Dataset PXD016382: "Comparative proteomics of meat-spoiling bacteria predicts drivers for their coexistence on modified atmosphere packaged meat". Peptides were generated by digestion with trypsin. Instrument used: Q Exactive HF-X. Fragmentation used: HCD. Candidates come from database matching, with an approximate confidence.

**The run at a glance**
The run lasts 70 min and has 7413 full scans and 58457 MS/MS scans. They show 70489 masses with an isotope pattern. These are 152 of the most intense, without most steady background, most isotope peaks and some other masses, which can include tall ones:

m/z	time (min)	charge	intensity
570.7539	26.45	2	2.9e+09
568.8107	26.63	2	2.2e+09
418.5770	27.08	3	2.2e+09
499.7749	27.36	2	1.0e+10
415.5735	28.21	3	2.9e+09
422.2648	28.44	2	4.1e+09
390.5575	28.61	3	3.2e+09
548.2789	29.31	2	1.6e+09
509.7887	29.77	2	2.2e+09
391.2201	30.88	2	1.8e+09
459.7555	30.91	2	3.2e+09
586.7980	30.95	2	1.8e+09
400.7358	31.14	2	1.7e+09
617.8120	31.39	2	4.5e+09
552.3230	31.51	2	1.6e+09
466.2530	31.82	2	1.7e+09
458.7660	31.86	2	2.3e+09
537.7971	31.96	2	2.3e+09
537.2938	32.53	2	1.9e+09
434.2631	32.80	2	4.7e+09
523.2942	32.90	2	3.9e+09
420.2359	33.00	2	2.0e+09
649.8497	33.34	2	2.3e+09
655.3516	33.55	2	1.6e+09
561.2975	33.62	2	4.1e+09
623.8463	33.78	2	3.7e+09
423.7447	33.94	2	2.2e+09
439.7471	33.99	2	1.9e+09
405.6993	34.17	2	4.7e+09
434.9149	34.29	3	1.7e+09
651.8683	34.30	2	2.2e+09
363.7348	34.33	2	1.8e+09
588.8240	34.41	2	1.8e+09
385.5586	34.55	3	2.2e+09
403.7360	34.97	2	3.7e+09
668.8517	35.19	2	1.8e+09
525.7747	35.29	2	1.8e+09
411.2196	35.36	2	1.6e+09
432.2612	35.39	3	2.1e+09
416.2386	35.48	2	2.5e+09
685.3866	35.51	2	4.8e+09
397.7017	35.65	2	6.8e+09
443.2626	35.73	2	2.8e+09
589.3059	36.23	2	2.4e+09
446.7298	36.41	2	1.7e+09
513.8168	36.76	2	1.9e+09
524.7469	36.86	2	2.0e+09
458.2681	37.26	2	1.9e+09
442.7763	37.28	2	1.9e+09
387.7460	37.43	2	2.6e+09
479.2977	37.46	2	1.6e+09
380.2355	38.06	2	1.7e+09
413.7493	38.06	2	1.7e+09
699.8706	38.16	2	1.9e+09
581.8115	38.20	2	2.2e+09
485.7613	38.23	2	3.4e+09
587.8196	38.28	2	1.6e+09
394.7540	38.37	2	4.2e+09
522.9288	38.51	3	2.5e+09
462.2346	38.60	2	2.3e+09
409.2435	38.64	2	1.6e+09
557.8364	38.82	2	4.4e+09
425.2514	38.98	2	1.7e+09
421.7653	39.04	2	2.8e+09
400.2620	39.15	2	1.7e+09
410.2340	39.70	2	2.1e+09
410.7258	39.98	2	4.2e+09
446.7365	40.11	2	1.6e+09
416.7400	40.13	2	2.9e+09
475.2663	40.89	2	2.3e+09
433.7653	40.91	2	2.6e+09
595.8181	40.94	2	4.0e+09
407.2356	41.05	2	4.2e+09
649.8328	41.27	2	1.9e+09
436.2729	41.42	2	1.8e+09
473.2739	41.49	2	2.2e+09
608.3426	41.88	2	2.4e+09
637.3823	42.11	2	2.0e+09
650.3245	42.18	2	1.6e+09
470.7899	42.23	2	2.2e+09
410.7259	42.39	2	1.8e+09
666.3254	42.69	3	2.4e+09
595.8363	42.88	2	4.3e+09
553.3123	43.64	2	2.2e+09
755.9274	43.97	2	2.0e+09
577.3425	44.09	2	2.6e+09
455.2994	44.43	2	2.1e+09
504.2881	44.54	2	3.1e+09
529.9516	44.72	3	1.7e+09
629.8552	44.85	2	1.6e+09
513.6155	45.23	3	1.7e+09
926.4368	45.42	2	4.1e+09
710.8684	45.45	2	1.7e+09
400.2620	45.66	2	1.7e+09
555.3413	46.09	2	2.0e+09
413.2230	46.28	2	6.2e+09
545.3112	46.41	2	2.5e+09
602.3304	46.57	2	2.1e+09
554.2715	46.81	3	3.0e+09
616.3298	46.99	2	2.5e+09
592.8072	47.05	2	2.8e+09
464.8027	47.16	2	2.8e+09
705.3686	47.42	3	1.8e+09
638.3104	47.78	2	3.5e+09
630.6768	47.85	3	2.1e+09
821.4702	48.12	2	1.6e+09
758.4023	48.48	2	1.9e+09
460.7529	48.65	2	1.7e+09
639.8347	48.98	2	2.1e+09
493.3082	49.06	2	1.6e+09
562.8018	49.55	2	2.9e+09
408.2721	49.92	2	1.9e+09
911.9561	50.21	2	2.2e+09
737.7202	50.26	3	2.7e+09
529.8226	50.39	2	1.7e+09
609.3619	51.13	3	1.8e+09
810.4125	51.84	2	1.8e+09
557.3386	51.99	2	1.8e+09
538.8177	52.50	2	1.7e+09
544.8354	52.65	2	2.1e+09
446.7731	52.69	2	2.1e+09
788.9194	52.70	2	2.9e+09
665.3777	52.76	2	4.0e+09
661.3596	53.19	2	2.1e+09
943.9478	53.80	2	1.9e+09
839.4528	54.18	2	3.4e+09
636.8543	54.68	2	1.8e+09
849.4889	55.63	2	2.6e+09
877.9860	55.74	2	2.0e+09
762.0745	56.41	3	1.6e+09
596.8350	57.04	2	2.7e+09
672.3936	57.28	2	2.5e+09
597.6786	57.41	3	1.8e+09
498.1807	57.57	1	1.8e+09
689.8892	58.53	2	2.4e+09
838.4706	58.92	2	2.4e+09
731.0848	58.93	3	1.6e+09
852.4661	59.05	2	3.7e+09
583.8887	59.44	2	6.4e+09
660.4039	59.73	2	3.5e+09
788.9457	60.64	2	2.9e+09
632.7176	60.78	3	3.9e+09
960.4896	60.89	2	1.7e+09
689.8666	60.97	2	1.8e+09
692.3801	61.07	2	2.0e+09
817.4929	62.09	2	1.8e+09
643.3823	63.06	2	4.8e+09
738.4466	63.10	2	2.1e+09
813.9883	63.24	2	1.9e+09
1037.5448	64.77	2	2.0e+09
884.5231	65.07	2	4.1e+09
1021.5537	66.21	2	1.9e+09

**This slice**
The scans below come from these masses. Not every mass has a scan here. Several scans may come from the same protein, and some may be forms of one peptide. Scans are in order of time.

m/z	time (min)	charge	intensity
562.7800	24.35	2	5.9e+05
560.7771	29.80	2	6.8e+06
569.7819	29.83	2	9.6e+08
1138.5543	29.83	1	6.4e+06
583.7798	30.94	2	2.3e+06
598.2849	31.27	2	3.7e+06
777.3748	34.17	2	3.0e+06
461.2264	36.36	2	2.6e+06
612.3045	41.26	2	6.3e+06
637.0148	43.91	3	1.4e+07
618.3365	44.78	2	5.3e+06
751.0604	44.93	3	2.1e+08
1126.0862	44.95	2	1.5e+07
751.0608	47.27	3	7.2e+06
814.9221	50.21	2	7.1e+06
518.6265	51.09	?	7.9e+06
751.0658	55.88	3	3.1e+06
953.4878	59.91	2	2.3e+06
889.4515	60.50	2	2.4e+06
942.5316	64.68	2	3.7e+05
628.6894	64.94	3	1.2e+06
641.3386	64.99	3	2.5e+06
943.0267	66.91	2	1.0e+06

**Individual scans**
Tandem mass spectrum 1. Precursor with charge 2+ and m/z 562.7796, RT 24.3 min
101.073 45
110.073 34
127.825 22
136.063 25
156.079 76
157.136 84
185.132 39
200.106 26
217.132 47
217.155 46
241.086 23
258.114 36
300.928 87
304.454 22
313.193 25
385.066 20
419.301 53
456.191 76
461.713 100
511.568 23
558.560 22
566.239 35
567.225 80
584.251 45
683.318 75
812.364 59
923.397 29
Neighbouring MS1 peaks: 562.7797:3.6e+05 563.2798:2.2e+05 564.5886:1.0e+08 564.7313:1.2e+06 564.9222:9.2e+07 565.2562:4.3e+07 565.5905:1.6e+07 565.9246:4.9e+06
Marked peaks:
| m/z | ion |
|---|---|
| 461.713 | y8-H2O^2+ |
| 157.136 | a2 |
| 567.225 | y5-NH3 |
| 156.079 | y1 |
| 456.191 | y4 |
| 683.318 | y6 |
| 812.364 | y7 |
| 101.073 | immonium Q |
| 584.251 | y5 |
| 185.132 | b2 |
| 258.114 | int(QE) |
| 566.239 | y5-H2O |
| 110.073 | immonium H |
| 923.397 | y8-NH3 |
| 200.106 | int(AQ) |
| 313.193 | b3 |
ID: LAQEVQGNEH
Certainty: 99%
Competing matches: none close

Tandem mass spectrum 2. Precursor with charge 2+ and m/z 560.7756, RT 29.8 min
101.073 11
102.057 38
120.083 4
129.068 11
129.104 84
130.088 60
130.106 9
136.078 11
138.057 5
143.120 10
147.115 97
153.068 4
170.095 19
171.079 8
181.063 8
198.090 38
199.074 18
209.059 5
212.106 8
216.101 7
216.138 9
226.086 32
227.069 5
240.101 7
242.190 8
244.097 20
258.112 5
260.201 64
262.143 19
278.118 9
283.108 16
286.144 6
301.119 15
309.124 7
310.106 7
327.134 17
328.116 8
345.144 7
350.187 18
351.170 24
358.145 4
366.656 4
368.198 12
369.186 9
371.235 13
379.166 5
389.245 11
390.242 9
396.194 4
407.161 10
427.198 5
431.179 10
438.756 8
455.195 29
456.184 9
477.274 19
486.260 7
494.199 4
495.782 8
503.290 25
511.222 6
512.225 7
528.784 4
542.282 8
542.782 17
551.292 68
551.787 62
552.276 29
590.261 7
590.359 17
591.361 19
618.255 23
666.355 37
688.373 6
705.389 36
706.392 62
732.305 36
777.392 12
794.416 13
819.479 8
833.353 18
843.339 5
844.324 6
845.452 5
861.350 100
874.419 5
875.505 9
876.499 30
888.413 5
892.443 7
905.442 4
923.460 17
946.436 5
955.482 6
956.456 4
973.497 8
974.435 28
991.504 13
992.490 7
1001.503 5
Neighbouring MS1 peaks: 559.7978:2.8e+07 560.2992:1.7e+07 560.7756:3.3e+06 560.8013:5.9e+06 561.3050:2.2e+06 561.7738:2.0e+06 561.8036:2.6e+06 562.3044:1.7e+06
Marked peaks:
| m/z | ion |
|---|---|
| 861.350 | b7 |
| 147.115 | y1 |
| 129.104 | y1-H2O |
| 260.201 | y2 |
| 130.088 | y1-NH3 |
| 102.057 | immonium E |
| 198.090 | b2 |
| 666.355 | y5 |
| 732.305 | b6 |
| 226.086 | int(NE-H2O) |
| 455.195 | b4 |
| 974.435 | b8 |
| 503.290 | y4 |
| 618.255 | b5 |
| 244.097 | int(NE) |
| 170.095 | a2 |
| 833.353 | a7 |
| 199.074 | int(S(-h2o)E) |
| 327.134 | b3 |
| 923.460 | y7 |
| 371.235 | y3-H2O |
| 794.416 | y6 |
| 777.392 | y6-NH3 |
| 101.073 | a1 |
| 136.078 | immonium Y |
| 389.245 | y3 |
| 407.161 | int(YNE) |
| 130.106 | y1-H2O isotope |
| 278.118 | int(YN) |
| 171.079 | int(S(-h2o)E-CO) |
| 181.063 | b2-NH3 |
| 242.190 | y2-H2O |
| 992.490 | y8 |
| 240.101 | int(EQ-H2O) |
| 310.106 | b3-NH3 |
| 486.260 | y4-NH3 |
| 309.124 | b3-H2O |
| 590.261 | a5 |
| 216.101 | int(NE-CO) |
| 844.324 | b7-NH3 |
| 946.436 | a8 |
| 427.198 | a4 |
| 843.339 | b7-H2O |
| 258.112 | int(EQ) |
| 905.442 | y7-H2O |
ID: QS(-h2o)EQYNELK
Certainty: 50%
Competing matches: QSE(-h2o)QYNELK - 40%
These differ only in where the modification sits.

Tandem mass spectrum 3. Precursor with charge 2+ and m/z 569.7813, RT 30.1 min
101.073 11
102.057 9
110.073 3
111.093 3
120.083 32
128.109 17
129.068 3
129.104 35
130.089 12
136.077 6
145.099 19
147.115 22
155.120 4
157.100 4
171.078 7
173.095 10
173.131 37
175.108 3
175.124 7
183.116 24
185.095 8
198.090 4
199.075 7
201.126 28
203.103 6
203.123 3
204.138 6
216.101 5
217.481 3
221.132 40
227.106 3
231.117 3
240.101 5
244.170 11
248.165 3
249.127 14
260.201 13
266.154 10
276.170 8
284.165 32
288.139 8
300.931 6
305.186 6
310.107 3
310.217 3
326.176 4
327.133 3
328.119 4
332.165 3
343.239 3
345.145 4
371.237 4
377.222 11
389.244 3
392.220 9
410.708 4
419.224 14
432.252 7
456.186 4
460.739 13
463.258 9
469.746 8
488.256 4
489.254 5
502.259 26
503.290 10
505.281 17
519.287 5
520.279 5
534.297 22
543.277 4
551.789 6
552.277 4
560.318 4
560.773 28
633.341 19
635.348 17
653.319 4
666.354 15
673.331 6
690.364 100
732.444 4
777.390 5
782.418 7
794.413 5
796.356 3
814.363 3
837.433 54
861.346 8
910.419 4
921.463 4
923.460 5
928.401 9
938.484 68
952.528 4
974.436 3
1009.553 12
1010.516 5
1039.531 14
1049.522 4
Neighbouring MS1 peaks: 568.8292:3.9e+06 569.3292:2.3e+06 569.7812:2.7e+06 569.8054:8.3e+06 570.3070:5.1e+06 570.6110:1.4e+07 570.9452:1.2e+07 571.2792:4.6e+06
Marked peaks:
| m/z | ion |
|---|---|
| 129.104 | y1-H2O |
| 560.773 | parent-H2O^2+ |
| 147.115 | y1 |
| 666.354 | y5 |
| 260.201 | y2 |
| 130.089 | y1-NH3 |
| 101.073 | a1 |
| 503.290 | y4 |
| 102.057 | immonium E |
| 861.346 | b7-H2O |
| 199.075 | b2-NH3 |
| 136.077 | immonium Y |
| 777.390 | y6-NH3 |
| 794.413 | y6 |
| 216.101 | b2 |
| 923.460 | y7 |
| 345.145 | b3 |
| 328.119 | b3-NH3 |
| 371.237 | y3-H2O |
| 198.090 | b2-H2O |
| 327.133 | b3-H2O |
| 389.244 | y3 |
| 974.436 | b8-H2O |
ID: QSEQYNELK
Certainty: 99%
Competing matches: none close
Likely co-fragmented peptide: TATMHGNTNFTAASTGK (3+), giving b2 173.095, y2 204.138, y3 305.186, y4 392.220, y5 463.258, y6 534.297, y7 635.348, y8 782.418, b8 814.363, b9 928.401

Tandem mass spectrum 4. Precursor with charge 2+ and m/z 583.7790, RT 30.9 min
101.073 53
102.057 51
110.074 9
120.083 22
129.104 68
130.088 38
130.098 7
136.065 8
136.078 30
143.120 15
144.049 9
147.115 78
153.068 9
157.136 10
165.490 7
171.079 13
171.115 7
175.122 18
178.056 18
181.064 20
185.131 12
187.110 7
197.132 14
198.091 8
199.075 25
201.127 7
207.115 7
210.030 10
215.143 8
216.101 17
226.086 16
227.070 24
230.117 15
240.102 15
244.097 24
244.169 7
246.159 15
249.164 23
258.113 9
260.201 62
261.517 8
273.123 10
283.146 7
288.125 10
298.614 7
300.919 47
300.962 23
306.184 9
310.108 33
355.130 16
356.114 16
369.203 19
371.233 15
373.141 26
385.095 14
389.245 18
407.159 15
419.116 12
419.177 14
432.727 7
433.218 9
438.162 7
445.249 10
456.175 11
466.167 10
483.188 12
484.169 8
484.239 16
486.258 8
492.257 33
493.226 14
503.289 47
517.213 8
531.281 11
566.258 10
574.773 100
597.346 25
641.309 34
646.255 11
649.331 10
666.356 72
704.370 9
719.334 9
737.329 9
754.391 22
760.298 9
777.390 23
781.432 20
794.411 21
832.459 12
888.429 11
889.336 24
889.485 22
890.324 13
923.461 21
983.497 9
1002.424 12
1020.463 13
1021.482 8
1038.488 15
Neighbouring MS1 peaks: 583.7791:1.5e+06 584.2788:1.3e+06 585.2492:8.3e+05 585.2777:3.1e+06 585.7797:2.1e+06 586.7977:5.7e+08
Relative to scan 3, this peptide measures about 28.00 Da heavier. The peaks in common include that scan's y1, y2, y3, y4, y5, y6 and y7. Shifted by that mass: that scan's b2 to 244.097, b3 to 373.141.
Marked peaks:
| m/z | ion |
|---|---|
| 574.773 | parent-H2O^2+ |
| 147.115 | y1 |
| 666.356 | y5 |
| 129.104 | y1-H2O |
| 260.201 | y2 |
| 101.073 | a1 |
| 102.057 | immonium E |
| 503.289 | y4 |
| 130.088 | y1-NH3 |
| 136.078 | immonium Y |
| 373.141 | b3 |
| 244.097 | b2 |
| 227.070 | b2-NH3 |
| 777.390 | y6-NH3 |
| 794.411 | y6 |
| 923.461 | y7 |
| 389.245 | y3 |
| 216.101 | a2 |
| 356.114 | b3-NH3 |
| 355.130 | b3-H2O |
| 226.086 | b2-H2O |
| 230.117 | int(EQ-CO) |
| 240.102 | int(EQ-H2O) |
| 407.159 | int(YNE) |
| 371.233 | y3-H2O |
| 1038.488 | y8 |
| 890.324 | b7-NH3 |
| 483.188 | b4-H2O |
| 1002.424 | b8-H2O |
| 646.255 | b5-H2O |
| 649.331 | y5-NH3 |
| 258.113 | int(EQ) |
| 760.298 | b6-H2O |
| 486.258 | y4-NH3 |
ID: QS(fo)EQYNELK
Certainty: 90%
Competing matches: none close

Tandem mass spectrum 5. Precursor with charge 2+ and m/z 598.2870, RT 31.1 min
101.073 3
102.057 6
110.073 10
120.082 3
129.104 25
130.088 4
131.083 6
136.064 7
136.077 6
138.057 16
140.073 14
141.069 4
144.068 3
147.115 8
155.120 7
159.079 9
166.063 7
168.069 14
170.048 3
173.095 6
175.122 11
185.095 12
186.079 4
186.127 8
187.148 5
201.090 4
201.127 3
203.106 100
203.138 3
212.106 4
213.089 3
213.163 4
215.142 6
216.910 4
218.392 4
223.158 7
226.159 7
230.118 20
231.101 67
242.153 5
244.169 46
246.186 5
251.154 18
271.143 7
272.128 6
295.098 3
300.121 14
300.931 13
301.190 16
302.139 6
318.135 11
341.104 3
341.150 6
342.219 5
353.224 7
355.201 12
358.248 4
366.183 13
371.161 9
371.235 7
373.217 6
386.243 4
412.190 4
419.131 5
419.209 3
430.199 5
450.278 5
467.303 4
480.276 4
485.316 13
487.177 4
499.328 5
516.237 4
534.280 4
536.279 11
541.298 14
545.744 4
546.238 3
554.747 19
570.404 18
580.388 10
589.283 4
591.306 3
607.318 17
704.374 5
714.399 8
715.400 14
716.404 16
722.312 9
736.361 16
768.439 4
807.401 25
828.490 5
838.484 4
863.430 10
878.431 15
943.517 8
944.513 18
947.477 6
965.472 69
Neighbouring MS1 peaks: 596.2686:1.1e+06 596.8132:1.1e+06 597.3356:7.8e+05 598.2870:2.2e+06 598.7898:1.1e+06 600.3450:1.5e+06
Marked peaks:
| m/z | ion |
|---|---|
| 203.106 | a2 |
| 965.472 | y9 |
| 231.101 | b2 |
| 244.169 | y2 |
| 129.104 | y1-H2O |
| 807.401 | y7 |
| 230.118 | int(SAA) |
| 607.318 | y5 |
| 736.361 | y6 |
| 878.431 | y8 |
| 300.121 | b3-H2O |
| 355.201 | y3-H2O |
| 318.135 | b3 |
| 536.279 | y4 |
| 159.079 | int(SA) |
| 371.161 | b4-H2O |
| 147.115 | y1 |
| 226.159 | y2-H2O |
| 373.217 | y3 |
| 102.057 | immonium E |
| 136.077 | immonium Y |
| 131.083 | int(SA-CO) |
| 272.128 | int(AAE) |
| 173.095 | int(AE-CO) |
| 201.090 | int(AE) |
| 589.283 | parent-H2O^2+ |
| 130.088 | y1-NH3 |
| 141.069 | int(SA-H2O) |
| 212.106 | int(SAA-H2O) |
| 213.089 | b2-H2O |
ID: TESAAEAYEPK
Certainty: 99%
Competing matches: none close

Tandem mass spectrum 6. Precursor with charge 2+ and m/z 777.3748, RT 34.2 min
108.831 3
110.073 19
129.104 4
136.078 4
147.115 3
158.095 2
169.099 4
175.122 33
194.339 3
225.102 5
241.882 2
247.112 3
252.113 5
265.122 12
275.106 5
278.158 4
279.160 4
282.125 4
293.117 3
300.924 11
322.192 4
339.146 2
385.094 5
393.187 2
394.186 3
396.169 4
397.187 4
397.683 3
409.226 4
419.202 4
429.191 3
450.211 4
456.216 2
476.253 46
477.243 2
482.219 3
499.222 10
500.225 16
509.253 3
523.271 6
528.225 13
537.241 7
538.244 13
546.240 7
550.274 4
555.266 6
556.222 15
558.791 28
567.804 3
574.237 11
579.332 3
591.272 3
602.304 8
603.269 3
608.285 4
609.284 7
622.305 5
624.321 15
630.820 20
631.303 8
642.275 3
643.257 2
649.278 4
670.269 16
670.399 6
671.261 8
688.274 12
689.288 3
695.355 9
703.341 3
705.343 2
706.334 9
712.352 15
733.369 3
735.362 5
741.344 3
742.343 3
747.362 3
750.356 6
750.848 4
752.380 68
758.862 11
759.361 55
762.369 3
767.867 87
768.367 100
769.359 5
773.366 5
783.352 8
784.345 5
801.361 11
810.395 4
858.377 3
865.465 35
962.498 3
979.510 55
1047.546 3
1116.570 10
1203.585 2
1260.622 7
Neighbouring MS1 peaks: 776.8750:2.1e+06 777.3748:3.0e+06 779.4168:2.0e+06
Marked peaks: -
ID: no peptide assigned

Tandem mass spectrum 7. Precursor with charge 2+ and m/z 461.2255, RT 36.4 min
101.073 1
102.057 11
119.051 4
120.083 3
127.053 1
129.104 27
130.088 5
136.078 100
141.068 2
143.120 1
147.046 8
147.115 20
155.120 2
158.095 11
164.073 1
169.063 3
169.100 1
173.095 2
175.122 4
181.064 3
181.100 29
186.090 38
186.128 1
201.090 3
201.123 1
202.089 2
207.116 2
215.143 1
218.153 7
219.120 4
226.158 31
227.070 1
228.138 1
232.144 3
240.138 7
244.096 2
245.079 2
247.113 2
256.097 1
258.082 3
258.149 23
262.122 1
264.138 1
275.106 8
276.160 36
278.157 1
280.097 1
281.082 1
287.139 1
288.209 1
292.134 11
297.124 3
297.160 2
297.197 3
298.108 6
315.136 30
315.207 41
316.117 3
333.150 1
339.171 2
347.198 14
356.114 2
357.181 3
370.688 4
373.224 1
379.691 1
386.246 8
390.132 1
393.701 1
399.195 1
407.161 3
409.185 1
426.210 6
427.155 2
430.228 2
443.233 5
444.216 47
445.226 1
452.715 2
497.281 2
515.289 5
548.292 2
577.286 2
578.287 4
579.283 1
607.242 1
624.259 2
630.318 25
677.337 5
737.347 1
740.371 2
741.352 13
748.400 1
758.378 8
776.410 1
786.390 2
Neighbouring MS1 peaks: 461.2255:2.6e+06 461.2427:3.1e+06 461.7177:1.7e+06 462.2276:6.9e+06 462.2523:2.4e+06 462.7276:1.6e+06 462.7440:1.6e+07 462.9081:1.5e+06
Marked peaks:
| m/z | ion |
|---|---|
| 136.078 | immonium Y |
| 315.207 | y3 |
| 630.318 | y6 |
| 258.149 | y5^2+ |
| 741.352 | y7-NH3 |
| 292.134 | b2 |
| 102.057 | immonium E |
| 386.246 | y4 |
| 758.378 | y7 |
| 275.106 | b2-NH3 |
| 218.153 | y2 |
| 298.108 | int(DEA-H2O) |
| 515.289 | y5 |
| 370.688 | y7-H2O^2+ |
| 316.117 | int(DEA) |
| 297.197 | y3-H2O |
| 407.161 | b3 |
| 740.371 | y7-H2O |
| 497.281 | y5-H2O |
| 452.715 | parent-NH3^2+ |
| 264.138 | a2 |
| 101.073 | immonium Q |
| 607.242 | b5 |
| 379.691 | y7^2+ |
| 201.123 | y2-NH3 |
| 390.132 | b3-NH3 |
ID: YQDEAPKA
Certainty: 99%
Competing matches: none close

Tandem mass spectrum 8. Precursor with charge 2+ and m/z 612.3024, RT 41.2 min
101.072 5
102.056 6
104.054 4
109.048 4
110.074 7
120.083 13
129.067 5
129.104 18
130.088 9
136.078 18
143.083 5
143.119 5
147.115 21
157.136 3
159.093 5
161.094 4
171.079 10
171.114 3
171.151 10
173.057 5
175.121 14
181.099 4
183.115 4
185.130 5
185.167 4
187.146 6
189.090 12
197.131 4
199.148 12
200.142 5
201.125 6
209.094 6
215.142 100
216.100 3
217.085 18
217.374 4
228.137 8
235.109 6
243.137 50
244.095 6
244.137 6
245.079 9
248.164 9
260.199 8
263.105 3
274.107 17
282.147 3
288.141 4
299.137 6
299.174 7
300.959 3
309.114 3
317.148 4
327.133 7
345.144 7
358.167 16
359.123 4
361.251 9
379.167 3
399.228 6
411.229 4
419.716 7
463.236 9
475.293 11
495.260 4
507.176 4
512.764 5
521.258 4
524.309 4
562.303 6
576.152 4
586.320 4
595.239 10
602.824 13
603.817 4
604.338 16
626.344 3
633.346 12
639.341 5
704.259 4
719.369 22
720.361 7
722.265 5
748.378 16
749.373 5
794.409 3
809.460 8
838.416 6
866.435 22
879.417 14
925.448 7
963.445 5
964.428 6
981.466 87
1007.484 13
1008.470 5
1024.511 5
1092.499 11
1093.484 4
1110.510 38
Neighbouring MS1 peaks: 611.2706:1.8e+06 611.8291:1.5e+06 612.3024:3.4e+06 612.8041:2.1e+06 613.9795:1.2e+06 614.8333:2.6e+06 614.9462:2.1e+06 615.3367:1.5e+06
Marked peaks:
| m/z | ion |
|---|---|
| 215.142 | a2 |
| 981.466 | y8 |
| 243.137 | b2 |
| 1110.510 | y9 |
| 719.369 | y6 |
| 866.435 | y7 |
| 147.115 | y1 |
| 217.085 | int(ED-CO) |
| 129.104 | y1-H2O |
| 358.167 | b3 |
| 604.338 | y5 |
| 120.083 | immonium F |
| 475.293 | y4 |
| 1092.499 | y9-H2O |
| 130.088 | y1-NH3 |
| 361.251 | y3 |
| 245.079 | int(ED) |
| 260.199 | y2 |
| 345.144 | int(ENT) |
| 327.133 | int(ENT-H2O) |
| 102.056 | immonium E |
| 244.095 | int(EN) |
| 964.428 | y8-NH3 |
| 235.109 | int(DF-CO) |
| 963.445 | y8-H2O |
| 507.176 | int(EDFD) |
| 586.320 | y5-H2O |
| 1093.484 | y9-NH3 |
| 359.123 | int(DEN) |
| 216.100 | int(NT) |
| 263.105 | int(DF) |
ID: IEDFDENTLK
Certainty: 99%
Competing matches: none close

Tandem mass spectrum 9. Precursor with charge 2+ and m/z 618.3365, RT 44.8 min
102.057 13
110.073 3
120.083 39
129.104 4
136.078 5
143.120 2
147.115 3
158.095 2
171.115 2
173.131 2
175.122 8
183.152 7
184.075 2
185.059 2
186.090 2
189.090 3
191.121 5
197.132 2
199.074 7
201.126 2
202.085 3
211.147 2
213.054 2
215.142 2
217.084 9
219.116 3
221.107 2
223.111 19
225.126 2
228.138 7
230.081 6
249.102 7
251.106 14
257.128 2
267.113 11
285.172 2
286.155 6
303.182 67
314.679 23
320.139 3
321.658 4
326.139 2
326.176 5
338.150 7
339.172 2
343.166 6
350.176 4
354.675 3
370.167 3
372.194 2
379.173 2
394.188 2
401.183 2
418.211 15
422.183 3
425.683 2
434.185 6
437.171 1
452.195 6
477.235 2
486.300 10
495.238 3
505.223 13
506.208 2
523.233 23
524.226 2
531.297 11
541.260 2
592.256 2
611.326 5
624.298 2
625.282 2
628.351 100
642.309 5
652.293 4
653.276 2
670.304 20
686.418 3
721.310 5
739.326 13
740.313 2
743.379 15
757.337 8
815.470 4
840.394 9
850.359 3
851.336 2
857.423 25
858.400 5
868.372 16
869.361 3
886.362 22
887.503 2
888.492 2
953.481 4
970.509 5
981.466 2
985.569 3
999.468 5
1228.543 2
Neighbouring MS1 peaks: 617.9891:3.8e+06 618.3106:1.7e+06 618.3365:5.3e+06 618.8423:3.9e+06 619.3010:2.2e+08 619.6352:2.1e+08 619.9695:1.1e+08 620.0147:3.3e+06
Marked peaks:
| m/z | ion |
|---|---|
| 223.111 | a2 |
| 251.106 | b2 |
| 102.057 | immonium E |
| 486.300 | y4 |
| 136.078 | immonium Y |
| 350.176 | b3 |
| 815.470 | y7 |
| 129.104 | y1-H2O |
| 985.569 | y9 |
| 686.418 | y6 |
| 147.115 | y1 |
ID: SYVAESLPIEK
Certainty: 90%
Competing matches: none close
Likely co-fragmented peptide: EHANAFSELNDPIDQR (3+), giving y1 175.122, b2 267.113, y2 303.182, b3 338.150, y3 418.211, b4 452.195, b5 523.233, y4 531.297, y5 628.351, b6 670.304, y6 743.379, b7 757.337, y7 857.423, y8 970.509, b9 999.468, b11 1228.543

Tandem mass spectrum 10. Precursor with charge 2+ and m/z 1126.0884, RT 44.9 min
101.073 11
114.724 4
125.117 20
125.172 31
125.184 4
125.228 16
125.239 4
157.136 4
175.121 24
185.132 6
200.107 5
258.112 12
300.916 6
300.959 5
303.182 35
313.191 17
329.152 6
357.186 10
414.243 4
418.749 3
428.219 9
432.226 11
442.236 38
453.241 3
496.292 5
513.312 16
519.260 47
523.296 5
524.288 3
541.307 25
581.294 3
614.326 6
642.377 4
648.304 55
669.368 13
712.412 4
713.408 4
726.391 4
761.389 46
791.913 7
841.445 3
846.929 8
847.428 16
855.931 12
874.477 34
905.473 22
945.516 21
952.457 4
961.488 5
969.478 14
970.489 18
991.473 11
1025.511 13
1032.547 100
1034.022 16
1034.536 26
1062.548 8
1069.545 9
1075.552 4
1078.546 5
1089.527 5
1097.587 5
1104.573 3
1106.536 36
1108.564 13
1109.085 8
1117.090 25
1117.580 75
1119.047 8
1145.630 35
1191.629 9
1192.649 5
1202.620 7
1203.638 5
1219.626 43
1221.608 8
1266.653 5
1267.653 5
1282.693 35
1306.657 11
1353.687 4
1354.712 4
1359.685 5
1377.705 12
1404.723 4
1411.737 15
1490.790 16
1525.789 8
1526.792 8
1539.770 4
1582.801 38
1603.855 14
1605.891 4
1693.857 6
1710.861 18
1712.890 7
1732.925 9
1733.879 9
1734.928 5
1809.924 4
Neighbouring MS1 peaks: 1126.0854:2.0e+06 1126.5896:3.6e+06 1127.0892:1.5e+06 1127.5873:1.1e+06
Against scan 1, the neutral mass is about 1126.62 Da heavier. The peaks in common include that scan's b2 and b3. Shifted by that mass: that scan's y1 to 1282.693 (y11 here), y4 to 1582.801 (y14 here), y5 to 1710.861 (y15 here), y6 to 1809.924 (y16 here).
Marked peaks:
| m/z | ion |
|---|---|
| 1032.547 | y9 |
| 1117.580 | parent-NH3^2+ |
| 648.304 | y5 |
| 519.260 | y4 |
| 761.389 | y6 |
| 1219.626 | b11 |
| 1582.801 | y14 |
| 442.236 | b4 |
| 1106.536 | b10 |
| 1282.693 | y11 |
| 303.182 | y2 |
| 1145.630 | y10 |
| 874.477 | y7 |
| 1117.090 | parent-H2O^2+ |
| 541.307 | b5 |
| 175.121 | y1 |
| 905.473 | y16^2+ |
| 945.516 | y8 |
| 1710.861 | y15 |
| 313.191 | b3 |
| 1034.022 | y18^2+ |
| 513.312 | a5 |
| 847.428 | y15-NH3^2+ |
| 1490.790 | b14 |
| 1411.737 | y12 |
| 969.478 | b9 |
| 1603.855 | b15 |
| 1025.511 | y18-NH3^2+ |
| 669.368 | b6 |
| 258.112 | int(QE) |
| 855.931 | y15^2+ |
| 1377.705 | b13 |
| 1306.657 | b12 |
| 101.073 | immonium Q |
| 432.226 | y3 |
| 1069.545 | y19^2+ |
| 428.219 | int(AQEV) |
| 1732.925 | b16 |
| 1191.629 | a11 |
| 1526.792 | y13 isotope |
| 846.929 | y15-H2O^2+ |
| 1525.789 | y13 |
| 791.913 | y14^2+ |
| 185.132 | b2 |
| 1693.857 | y15-NH3 |
| 329.152 | int(AQE) |
| 1078.546 | a10 |
| 200.107 | int(AQ) |
| 1359.685 | b13-H2O |
| 961.488 | y17-NH3^2+ |
| 523.296 | b5-H2O |
| 414.243 | a4 |
| 1809.924 | y16 |
| 726.391 | b7 |
| 952.457 | b9-NH3 |
| 157.136 | a2 |
ID: LAQEVQGNEHISALIESEQR
Certainty: 99%
Competing matches: none close

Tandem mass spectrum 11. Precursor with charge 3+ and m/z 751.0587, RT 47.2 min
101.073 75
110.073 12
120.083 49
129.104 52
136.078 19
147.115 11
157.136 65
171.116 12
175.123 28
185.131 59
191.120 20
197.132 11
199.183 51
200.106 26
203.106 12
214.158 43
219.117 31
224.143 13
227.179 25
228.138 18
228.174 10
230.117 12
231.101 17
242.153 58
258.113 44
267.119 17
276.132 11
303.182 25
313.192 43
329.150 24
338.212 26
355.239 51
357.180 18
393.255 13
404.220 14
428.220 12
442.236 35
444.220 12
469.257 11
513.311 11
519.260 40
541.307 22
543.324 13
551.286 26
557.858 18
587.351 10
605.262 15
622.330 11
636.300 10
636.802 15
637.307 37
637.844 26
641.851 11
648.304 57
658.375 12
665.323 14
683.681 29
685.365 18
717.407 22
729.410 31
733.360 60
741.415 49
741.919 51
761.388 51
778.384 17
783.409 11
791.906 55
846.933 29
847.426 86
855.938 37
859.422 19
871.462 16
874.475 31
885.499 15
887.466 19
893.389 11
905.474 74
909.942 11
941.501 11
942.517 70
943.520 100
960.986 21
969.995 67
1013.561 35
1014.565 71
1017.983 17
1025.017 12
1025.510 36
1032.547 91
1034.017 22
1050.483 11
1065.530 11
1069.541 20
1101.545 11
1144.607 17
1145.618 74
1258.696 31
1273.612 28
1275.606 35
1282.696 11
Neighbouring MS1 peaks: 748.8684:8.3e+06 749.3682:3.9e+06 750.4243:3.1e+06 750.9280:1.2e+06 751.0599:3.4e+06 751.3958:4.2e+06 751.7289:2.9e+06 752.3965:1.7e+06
The same neutral mass as scan 10, in a different charge state, but 2 min later. The peaks in common include scan 10's y7, y9, y11, y14^2+, y15^2+, y16^2+, y18^2+ and y19^2+.
Marked peaks:
| m/z | ion |
|---|---|
| 1032.547 | y9 |
| 847.426 | y15-NH3^2+ |
| 101.073 | immonium Q |
| 905.474 | y16^2+ |
| 969.995 | y17^2+ |
| 157.136 | a2 |
| 185.131 | b2 |
| 648.304 | y5 |
| 791.906 | y14^2+ |
| 761.388 | y6 |
| 313.192 | b3 |
| 519.260 | y4 |
| 855.938 | y15^2+ |
| 1025.510 | y18-NH3^2+ |
| 442.236 | b4 |
| 874.475 | y7 |
| 846.933 | y15-H2O^2+ |
| 175.123 | y1 |
| 303.182 | y2 |
| 329.150 | int(AQE) |
| 541.307 | b5 |
| 1034.017 | y18^2+ |
| 960.986 | y17-H2O^2+ |
| 1069.541 | y19^2+ |
| 357.180 | int(QEV) |
| 428.220 | int(AQEV) |
| 110.073 | immonium H |
| 1025.017 | y18-H2O^2+ |
| 513.311 | a5 |
| 1282.696 | y11 |
| 641.851 | y11^2+ |
ID: LAQEVQGNEHISALIESEQR
Certainty: 99%
Competing matches: none close
Likely co-fragmented peptide: QLLMAGGVAANQGLR (2+), giving b2 242.153, b3 355.239, y6 658.375, y7 729.410, y9 885.499, y11 1013.561, y12 1144.607

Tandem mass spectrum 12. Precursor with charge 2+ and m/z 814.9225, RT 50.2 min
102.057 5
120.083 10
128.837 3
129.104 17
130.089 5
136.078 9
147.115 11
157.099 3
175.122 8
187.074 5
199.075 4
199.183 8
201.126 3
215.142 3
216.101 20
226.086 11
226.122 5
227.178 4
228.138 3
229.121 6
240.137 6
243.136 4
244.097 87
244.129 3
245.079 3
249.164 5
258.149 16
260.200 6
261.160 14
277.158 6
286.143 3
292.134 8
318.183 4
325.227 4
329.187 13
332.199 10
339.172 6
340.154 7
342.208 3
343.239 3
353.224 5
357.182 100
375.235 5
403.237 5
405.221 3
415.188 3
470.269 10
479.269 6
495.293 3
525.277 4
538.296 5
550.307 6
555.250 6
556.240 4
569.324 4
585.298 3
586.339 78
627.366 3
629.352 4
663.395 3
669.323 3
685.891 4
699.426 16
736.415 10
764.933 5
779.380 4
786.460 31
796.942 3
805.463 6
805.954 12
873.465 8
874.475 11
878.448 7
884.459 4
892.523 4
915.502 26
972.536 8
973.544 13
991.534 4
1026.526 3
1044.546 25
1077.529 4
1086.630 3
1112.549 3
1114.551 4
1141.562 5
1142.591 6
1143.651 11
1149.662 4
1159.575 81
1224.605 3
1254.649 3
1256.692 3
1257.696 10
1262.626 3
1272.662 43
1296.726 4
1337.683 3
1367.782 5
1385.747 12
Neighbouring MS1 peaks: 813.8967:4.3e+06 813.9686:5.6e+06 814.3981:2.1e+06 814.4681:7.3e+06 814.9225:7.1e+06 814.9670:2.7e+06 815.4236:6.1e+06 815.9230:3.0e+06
Marked peaks:
| m/z | ion |
|---|---|
| 357.182 | b3 |
| 244.097 | b2 |
| 1159.575 | y10 |
| 586.339 | y5 |
| 1272.662 | y11 |
| 786.460 | y7 |
| 915.502 | y8 |
| 1044.546 | y9 |
| 216.101 | a2 |
| 699.426 | y6 |
| 329.187 | a3 |
| 1385.747 | y12 |
| 226.086 | b2-H2O |
| 470.269 | b4 |
| 175.122 | y1 |
| 199.183 | int(LI-CO) |
| 340.154 | b3-NH3 |
| 339.172 | b3-H2O |
| 229.121 | int(ID) |
| 1141.562 | y10-H2O |
| 102.057 | immonium E |
| 227.178 | int(LI) |
| 243.136 | int(EL) |
| 342.208 | int(LID) |
| 215.142 | int(EL-CO) |
| 245.079 | int(DE) |
| 585.298 | b5 |
| 1254.649 | y11-H2O |
| 201.126 | int(SL) |
ID: NELIDEESLPNSLR
Certainty: 99%
Competing matches: none close
Likely co-fragmented peptide: VGTLNGIVHSVAFANK (2+), giving y1 147.115, b2 157.099, b3 258.149, y2 261.160, y3 332.199, y4 479.269, y5 550.307, y8 873.465, y9 972.536, y12 1256.692

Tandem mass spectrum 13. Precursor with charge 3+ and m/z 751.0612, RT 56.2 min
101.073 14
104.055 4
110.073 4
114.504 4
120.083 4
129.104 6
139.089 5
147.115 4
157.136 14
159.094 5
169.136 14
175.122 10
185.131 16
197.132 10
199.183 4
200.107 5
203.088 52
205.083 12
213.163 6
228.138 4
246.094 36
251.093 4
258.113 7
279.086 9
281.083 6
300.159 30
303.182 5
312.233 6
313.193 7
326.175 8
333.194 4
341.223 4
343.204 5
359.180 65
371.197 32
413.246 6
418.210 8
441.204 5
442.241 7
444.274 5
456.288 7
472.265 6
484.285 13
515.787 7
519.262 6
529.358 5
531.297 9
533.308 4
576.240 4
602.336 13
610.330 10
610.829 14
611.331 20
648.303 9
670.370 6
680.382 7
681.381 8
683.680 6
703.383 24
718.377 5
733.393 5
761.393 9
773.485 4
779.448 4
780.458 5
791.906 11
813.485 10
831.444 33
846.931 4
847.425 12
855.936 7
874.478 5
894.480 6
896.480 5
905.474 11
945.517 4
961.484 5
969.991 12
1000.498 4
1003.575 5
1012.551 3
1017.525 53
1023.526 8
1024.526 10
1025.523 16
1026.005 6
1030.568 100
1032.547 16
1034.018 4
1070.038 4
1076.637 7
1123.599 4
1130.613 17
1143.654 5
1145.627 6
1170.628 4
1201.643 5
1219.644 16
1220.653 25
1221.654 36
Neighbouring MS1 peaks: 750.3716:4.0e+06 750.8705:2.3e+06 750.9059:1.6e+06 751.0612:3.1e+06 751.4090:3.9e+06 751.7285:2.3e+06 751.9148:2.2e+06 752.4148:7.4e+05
Same neutral mass as scan 10, at another charge, but 11 min later. Recurring here: scan 10's y7, y8, y9, y10, y14^2+, y15^2+, y16^2+ and y18^2+.
Marked peaks:
| m/z | ion |
|---|---|
| 1025.523 | y18-NH3^2+ |
| 185.131 | b2 |
| 1032.547 | y9 |
| 1219.644 | b11 |
| 157.136 | a2 |
| 101.073 | immonium Q |
| 847.425 | y15-NH3^2+ |
| 969.991 | y17^2+ |
| 905.474 | y16^2+ |
| 791.906 | y14^2+ |
| 175.122 | y1 |
| 761.393 | y6 |
| 648.303 | y5 |
| 855.936 | y15^2+ |
| 442.241 | b4 |
| 313.193 | b3 |
| 1145.627 | y10 |
| 519.262 | y4 |
| 961.484 | y17-NH3^2+ |
| 896.480 | y16-H2O^2+ |
| 874.478 | y7 |
| 303.182 | y2 |
| 1034.018 | y18^2+ |
| 846.931 | y15-H2O^2+ |
| 110.073 | immonium H |
| 945.517 | y8 |
ID: LAQEVQGNEHISALIESEQR
Certainty: 99%
Competing matches: none close

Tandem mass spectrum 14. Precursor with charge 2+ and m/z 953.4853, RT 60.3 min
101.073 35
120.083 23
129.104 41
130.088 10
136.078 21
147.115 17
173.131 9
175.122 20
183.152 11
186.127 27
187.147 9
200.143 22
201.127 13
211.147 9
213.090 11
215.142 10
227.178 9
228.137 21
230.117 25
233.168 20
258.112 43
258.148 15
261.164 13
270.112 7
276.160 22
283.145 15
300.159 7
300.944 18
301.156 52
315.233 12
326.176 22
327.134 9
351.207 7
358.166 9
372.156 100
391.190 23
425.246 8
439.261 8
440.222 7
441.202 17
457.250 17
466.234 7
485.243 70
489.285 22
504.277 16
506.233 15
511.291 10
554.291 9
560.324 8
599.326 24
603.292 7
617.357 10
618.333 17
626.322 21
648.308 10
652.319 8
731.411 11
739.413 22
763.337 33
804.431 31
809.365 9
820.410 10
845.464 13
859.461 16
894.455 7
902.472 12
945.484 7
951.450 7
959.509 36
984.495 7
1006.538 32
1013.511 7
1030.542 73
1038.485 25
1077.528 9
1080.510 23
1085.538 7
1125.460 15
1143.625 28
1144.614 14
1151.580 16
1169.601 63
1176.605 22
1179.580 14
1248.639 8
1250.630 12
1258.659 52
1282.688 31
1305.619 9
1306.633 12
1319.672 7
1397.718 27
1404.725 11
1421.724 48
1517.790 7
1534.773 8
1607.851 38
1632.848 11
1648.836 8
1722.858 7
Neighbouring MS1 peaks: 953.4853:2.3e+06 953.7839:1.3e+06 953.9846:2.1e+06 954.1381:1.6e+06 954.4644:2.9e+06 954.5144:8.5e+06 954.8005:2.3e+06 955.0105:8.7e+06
Marked peaks:
| m/z | ion |
|---|---|
| 372.156 | b3 |
| 1030.542 | y9 |
| 485.243 | b4 |
| 1258.659 | y11 |
| 1421.724 | y12 |
| 258.112 | b2 |
| 959.509 | y8 |
| 101.073 | a1 |
| 763.337 | b6 |
| 1143.625 | y10 |
| 230.117 | a2 |
| 489.285 | y4 |
| 136.078 | immonium Y |
| 175.122 | y1 |
| 457.250 | a4 |
| 618.333 | y5 |
| 506.233 | int(NLYD) |
| 845.464 | y7 |
| 731.411 | y6 |
| 648.308 | b5 |
| 1013.511 | y9-NH3 |
| 1517.790 | y13-NH3 |
| 300.159 | int(DIA) |
ID: (cam)-AENLYDIANNLESNLR
Certainty: 75%
Competing matches: none of these - 25%

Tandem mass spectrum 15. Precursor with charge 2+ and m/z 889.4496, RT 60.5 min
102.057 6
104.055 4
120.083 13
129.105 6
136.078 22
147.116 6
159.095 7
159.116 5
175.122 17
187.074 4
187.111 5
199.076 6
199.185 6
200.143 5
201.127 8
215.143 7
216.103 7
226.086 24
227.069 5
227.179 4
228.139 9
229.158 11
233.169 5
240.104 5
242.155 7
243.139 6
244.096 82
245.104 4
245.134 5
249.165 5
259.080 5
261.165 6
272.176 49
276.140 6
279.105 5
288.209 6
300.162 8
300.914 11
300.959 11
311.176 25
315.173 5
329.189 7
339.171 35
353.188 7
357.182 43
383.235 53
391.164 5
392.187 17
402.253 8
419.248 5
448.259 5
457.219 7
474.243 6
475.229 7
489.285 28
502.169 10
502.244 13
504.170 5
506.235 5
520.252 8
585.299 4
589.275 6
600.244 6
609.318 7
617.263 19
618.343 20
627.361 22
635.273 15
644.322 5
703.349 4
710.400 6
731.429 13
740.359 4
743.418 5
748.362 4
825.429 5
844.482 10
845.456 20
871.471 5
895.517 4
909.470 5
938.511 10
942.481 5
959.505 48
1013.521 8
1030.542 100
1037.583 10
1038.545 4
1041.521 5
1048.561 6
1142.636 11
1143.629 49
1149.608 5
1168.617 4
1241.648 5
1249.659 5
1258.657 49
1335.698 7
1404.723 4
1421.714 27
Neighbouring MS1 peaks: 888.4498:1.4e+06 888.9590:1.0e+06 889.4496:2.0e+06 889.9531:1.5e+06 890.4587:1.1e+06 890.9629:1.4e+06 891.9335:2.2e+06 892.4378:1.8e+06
Marked peaks:
| m/z | ion |
|---|---|
| 1030.542 | y9 |
| 244.096 | b2 |
| 1258.657 | y11 |
| 1143.629 | y10 |
| 959.505 | y8 |
| 357.182 | b3 |
| 339.171 | b3-H2O |
| 489.285 | y4 |
| 1421.714 | y12 |
| 226.086 | b2-H2O |
| 136.078 | immonium Y |
| 845.456 | y7 |
| 617.263 | b5-H2O |
| 392.187 | int(LYD) |
| 175.122 | y1 |
| 635.273 | b5 |
| 228.139 | int(NL) |
| 520.252 | b4 |
| 402.253 | y3 |
| 1013.521 | y9-NH3 |
| 300.162 | int(DIA) |
| 329.189 | a3 |
| 216.103 | a2 |
| 215.143 | int(LE-CO) |
| 243.139 | int(LE) |
| 288.209 | y2 |
| 102.057 | a1 |
| 942.481 | y8-NH3 |
| 506.235 | int(NLYD) |
| 315.173 | int(SNL) |
| 200.143 | int(NL-CO) |
| 227.069 | b2-NH3 |
| 748.362 | b6 |
ID: ENLYDIANNLESNLR
Certainty: 99%
Competing matches: none close

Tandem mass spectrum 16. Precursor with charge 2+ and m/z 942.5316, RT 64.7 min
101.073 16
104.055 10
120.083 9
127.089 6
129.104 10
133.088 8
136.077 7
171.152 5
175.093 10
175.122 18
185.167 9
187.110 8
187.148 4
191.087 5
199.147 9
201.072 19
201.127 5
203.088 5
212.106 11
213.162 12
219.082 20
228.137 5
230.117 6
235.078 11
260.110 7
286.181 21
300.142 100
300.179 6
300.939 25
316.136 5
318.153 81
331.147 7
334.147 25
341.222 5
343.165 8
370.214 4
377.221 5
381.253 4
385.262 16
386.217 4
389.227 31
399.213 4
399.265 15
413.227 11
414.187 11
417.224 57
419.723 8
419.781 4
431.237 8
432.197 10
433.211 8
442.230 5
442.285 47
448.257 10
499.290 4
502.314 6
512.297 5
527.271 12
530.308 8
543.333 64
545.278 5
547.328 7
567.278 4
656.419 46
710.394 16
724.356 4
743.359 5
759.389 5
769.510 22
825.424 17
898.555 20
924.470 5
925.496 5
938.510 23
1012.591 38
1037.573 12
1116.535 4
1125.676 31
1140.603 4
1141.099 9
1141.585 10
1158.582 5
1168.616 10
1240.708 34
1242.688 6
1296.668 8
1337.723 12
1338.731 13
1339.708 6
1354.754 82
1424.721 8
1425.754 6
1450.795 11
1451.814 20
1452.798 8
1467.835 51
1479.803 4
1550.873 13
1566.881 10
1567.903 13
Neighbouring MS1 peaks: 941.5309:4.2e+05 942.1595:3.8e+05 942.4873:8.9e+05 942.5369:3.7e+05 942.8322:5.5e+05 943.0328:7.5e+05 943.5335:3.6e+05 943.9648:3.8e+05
Marked peaks:
| m/z | ion |
|---|---|
| 300.142 | b3-H2O |
| 1354.754 | y12 |
| 318.153 | b3 |
| 543.333 | y5 |
| 417.224 | b4 |
| 1467.835 | y13 |
| 442.285 | y4 |
| 656.419 | y6 |
| 1012.591 | y9 |
| 1240.708 | y11 |
| 389.227 | a4 |
| 1125.676 | y10 |
| 769.510 | y7 |
| 286.181 | int(SVV) |
| 898.555 | y8 |
| 219.082 | b2 |
| 201.072 | b2-H2O |
| 175.122 | y1 |
| 385.262 | y3 |
| 399.265 | int(SVVI) |
| 1338.731 | y12-NH3 isotope |
| 213.162 | int(VI) |
| 1337.723 | y12-NH3 |
| 1450.795 | y13-NH3 |
| 104.055 | immonium M |
| 185.167 | int(VI-CO) |
| 199.147 | int(VV) |
| 530.308 | b5 |
| 187.110 | int(SV) |
| 343.165 | int(IND) |
| 502.314 | a5 |
| 1425.754 | b13-NH3 |
| 228.137 | int(IN) |
| 171.152 | int(VV-CO) |
| 191.087 | a2 |
| 759.389 | b7 |
| 512.297 | b5-H2O |
| 399.213 | b4-H2O |
ID: MSVVINDLNEIITGPLR
Certainty: 99%
Competing matches: none close

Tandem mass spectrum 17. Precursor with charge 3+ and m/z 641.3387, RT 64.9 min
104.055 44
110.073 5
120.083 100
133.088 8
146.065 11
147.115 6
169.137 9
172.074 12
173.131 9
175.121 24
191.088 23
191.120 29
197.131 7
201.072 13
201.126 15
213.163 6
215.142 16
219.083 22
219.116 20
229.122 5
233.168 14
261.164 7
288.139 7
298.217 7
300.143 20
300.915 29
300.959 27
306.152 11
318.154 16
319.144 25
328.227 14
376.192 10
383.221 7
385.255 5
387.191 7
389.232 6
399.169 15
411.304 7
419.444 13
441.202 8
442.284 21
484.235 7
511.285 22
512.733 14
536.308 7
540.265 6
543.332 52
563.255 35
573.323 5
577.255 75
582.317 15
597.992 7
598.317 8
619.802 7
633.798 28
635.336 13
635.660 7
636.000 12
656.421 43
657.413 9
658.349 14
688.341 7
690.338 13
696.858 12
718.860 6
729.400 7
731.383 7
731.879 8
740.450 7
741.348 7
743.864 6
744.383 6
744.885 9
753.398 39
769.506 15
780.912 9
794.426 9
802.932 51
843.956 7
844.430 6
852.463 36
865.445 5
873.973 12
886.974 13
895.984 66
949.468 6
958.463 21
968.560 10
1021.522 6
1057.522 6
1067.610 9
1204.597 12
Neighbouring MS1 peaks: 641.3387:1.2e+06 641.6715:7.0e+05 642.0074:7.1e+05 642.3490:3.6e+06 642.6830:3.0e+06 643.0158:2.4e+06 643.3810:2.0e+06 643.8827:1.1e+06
Relative to scan 16, the neutral mass is about 37.95 Da heavier. The peaks in common include scan 16's b2, b3, y1, y4, y5, y6 and y7.
Marked peaks:
| m/z | ion |
|---|---|
| 895.984 | y16^2+ |
| 543.332 | y5 |
| 802.932 | y14^2+ |
| 104.055 | immonium M |
| 656.421 | y6 |
| 753.398 | y13^2+ |
| 852.463 | y15^2+ |
| 175.121 | y1 |
| 191.088 | a2 |
| 219.083 | b2 |
| 442.284 | y4 |
| 300.143 | b3-H2O |
| 318.154 | b3 |
| 769.506 | y7 |
| 328.227 | int(IIT) |
| 635.336 | parent-H2O^3+ |
| 886.974 | y16-H2O^2+ |
| 201.072 | b2-H2O |
| 696.858 | y12^2+ |
| 636.000 | parent-NH3^3+ isotope |
| 744.885 | y13-NH3^2+ |
| 794.426 | y14-NH3^2+ |
| 688.341 | y12-NH3^2+ |
| 843.956 | y15-NH3^2+ |
| 635.660 | parent-NH3^3+ |
ID: MSVVINDLNEIITGPLR, carrying a calcium ion in place of two protons (+37.947 Da) at an undetermined site
Certainty: 90%
Competing matches: none close

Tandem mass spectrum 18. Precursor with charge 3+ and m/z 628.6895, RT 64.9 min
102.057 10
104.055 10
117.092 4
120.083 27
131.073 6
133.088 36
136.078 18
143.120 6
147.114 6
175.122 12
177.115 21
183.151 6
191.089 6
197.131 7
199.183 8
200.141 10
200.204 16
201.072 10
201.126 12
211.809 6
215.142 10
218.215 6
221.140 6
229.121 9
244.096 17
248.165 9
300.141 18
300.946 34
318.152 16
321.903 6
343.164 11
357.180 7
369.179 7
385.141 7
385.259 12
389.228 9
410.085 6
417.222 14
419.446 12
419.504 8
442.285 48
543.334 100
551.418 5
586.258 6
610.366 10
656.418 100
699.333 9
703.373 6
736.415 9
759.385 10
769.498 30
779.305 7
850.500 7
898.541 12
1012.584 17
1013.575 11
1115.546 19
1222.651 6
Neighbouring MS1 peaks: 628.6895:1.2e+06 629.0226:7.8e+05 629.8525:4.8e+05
Same neutral mass as scan 16, in a different charge state and at about the same time. Recurring here: scan 16's y1, y3, y4, y5, y6, y7, y8 and y9.
Marked peaks:
| m/z | ion |
|---|---|
| 656.418 | y6 |
| 543.334 | y5 |
| 442.285 | y4 |
| 769.498 | y7 |
| 1115.546 | b10 |
| 300.141 | b3-H2O |
| 1012.584 | y9 |
| 244.096 | int(NE) |
| 318.152 | b3 |
| 417.222 | b4 |
| 385.259 | y3 |
| 201.126 | int(DL-CO) |
| 175.122 | y1 |
| 898.541 | y8 |
| 343.164 | int(IND) |
| 215.142 | int(IT) |
| 201.072 | b2-H2O |
| 104.055 | immonium M |
| 759.385 | b7 |
| 102.057 | immonium E |
| 229.121 | int(DL) |
| 389.228 | a4 |
| 357.180 | int(LNE) |
| 197.131 | int(IT-H2O) |
| 191.089 | a2 |
ID: MSVVINDLNEIITGPLR
Certainty: 99%
Competing matches: none close

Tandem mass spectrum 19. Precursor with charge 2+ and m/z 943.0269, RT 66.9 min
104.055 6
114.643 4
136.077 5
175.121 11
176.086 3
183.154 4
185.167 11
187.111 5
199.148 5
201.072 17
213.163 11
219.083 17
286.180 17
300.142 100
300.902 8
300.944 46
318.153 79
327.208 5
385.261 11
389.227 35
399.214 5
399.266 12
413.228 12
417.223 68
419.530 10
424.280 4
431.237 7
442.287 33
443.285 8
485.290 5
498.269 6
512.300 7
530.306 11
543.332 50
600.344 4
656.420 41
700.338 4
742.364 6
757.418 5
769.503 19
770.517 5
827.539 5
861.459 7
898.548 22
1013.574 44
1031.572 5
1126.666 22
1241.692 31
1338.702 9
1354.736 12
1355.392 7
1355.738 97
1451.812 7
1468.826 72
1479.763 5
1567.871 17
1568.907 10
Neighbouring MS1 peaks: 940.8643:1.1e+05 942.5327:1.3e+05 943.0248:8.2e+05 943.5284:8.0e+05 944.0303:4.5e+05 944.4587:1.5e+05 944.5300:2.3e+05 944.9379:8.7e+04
Against scan 16, this peptide measures about 0.99 Da heavier. The peaks in common include scan 16's b5, y1, y3, y4, y5, y6, y7 and y8. Moved by the same mass: that scan's y9 to 1013.574, y10 to 1126.666, y11 to 1241.692, y12 to 1355.738, y13 to 1468.826.
Marked peaks:
| m/z | ion |
|---|---|
| 300.142 | b3-H2O |
| 1355.738 | y12 |
| 318.153 | b3 |
| 1468.826 | y13 |
| 417.223 | b4 |
| 543.332 | y5 |
| 1013.574 | y9 |
| 656.420 | y6 |
| 389.227 | a4 |
| 442.287 | y4 |
| 1241.692 | y11 |
| 1126.666 | y10 |
| 898.548 | y8 |
| 769.503 | y7 |
| 201.072 | b2-H2O |
| 286.180 | int(SVV) |
| 219.083 | b2 |
| 399.266 | int(SVVI) |
| 185.167 | int(VI-CO) |
| 213.163 | int(VI) |
| 385.261 | y3 |
| 530.306 | b5 |
| 175.121 | y1 |
| 1338.702 | y12-NH3 |
| 512.300 | b5-H2O |
| 104.055 | immonium M |
| 399.214 | b4-H2O |
| 187.111 | int(SV) |
| 199.148 | int(VV) |
| 327.208 | int(VIN) |
ID: MSVVINDLN(deam)EIITGPLR
Certainty: 99%
Competing matches: none close

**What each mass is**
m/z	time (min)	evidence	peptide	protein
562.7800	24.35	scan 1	LAQEVQGNEH	yheA
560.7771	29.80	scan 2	QS(-h2o)EQYNELK (site uncertain)	yheA
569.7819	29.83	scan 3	QSEQYNELK	yheA
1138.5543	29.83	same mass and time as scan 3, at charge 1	QSEQYNELK	yheA
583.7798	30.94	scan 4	QS(fo)EQYNELK	yheA
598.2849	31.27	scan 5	TESAAEAYEPK	Regulatory protein YycH domain-containing protein (A0A291KFQ8)
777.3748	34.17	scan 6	unknown	-
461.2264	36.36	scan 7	YQDEAPKA	yheA
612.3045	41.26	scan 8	IEDFDENTLK	Regulatory protein YycH domain-containing protein (A0A291KFQ8)
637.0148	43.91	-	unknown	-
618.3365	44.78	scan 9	SYVAESLPIEK	Regulatory protein YycH domain-containing protein (A0A291KFQ8)
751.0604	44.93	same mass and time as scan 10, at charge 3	LAQEVQGNEHISALIESEQR	yheA
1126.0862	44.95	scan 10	LAQEVQGNEHISALIESEQR	yheA
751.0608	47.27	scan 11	LAQEVQGNEHISALIESEQR	yheA
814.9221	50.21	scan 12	NELIDEESLPNSLR	Regulatory protein YycH domain-containing protein (A0A291KFQ8)
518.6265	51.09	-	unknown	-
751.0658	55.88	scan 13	LAQEVQGNEHISALIESEQR	yheA
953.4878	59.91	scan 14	(cam)-AENLYDIANNLESNLR (uncertain)	yheA, if the peptide is right
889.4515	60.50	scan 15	ENLYDIANNLESNLR	yheA
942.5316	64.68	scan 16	MSVVINDLNEIITGPLR	yheA
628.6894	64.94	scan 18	MSVVINDLNEIITGPLR	yheA
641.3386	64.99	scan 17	MSVVINDLNEIITGPLR plus a calcium ion in place of two protons (+37.947 Da), site not determined	yheA
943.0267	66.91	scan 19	MSVVINDLN(deam)EIITGPLR	yheA

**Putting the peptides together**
- Scans 1, 2, 3, 4, 7, 10, 11, 13, 15, 16, 17, 18 and 19: 6 peptides of UPF0342 protein BTBSAS_90085 (yheA, A0A1D2L2L8). These scans cover residues 3-26, 73-109 and 112-119 of its 119 residues. Scan 14 may belong here too.
- Scans 5, 8, 9 and 12: 4 peptides of Regulatory protein YycH domain-containing protein (CNY62_05435, A0A291KFQ8). These scans cover residues 49-59, 101-114, 216-226 and 307-316 of its 426 residues.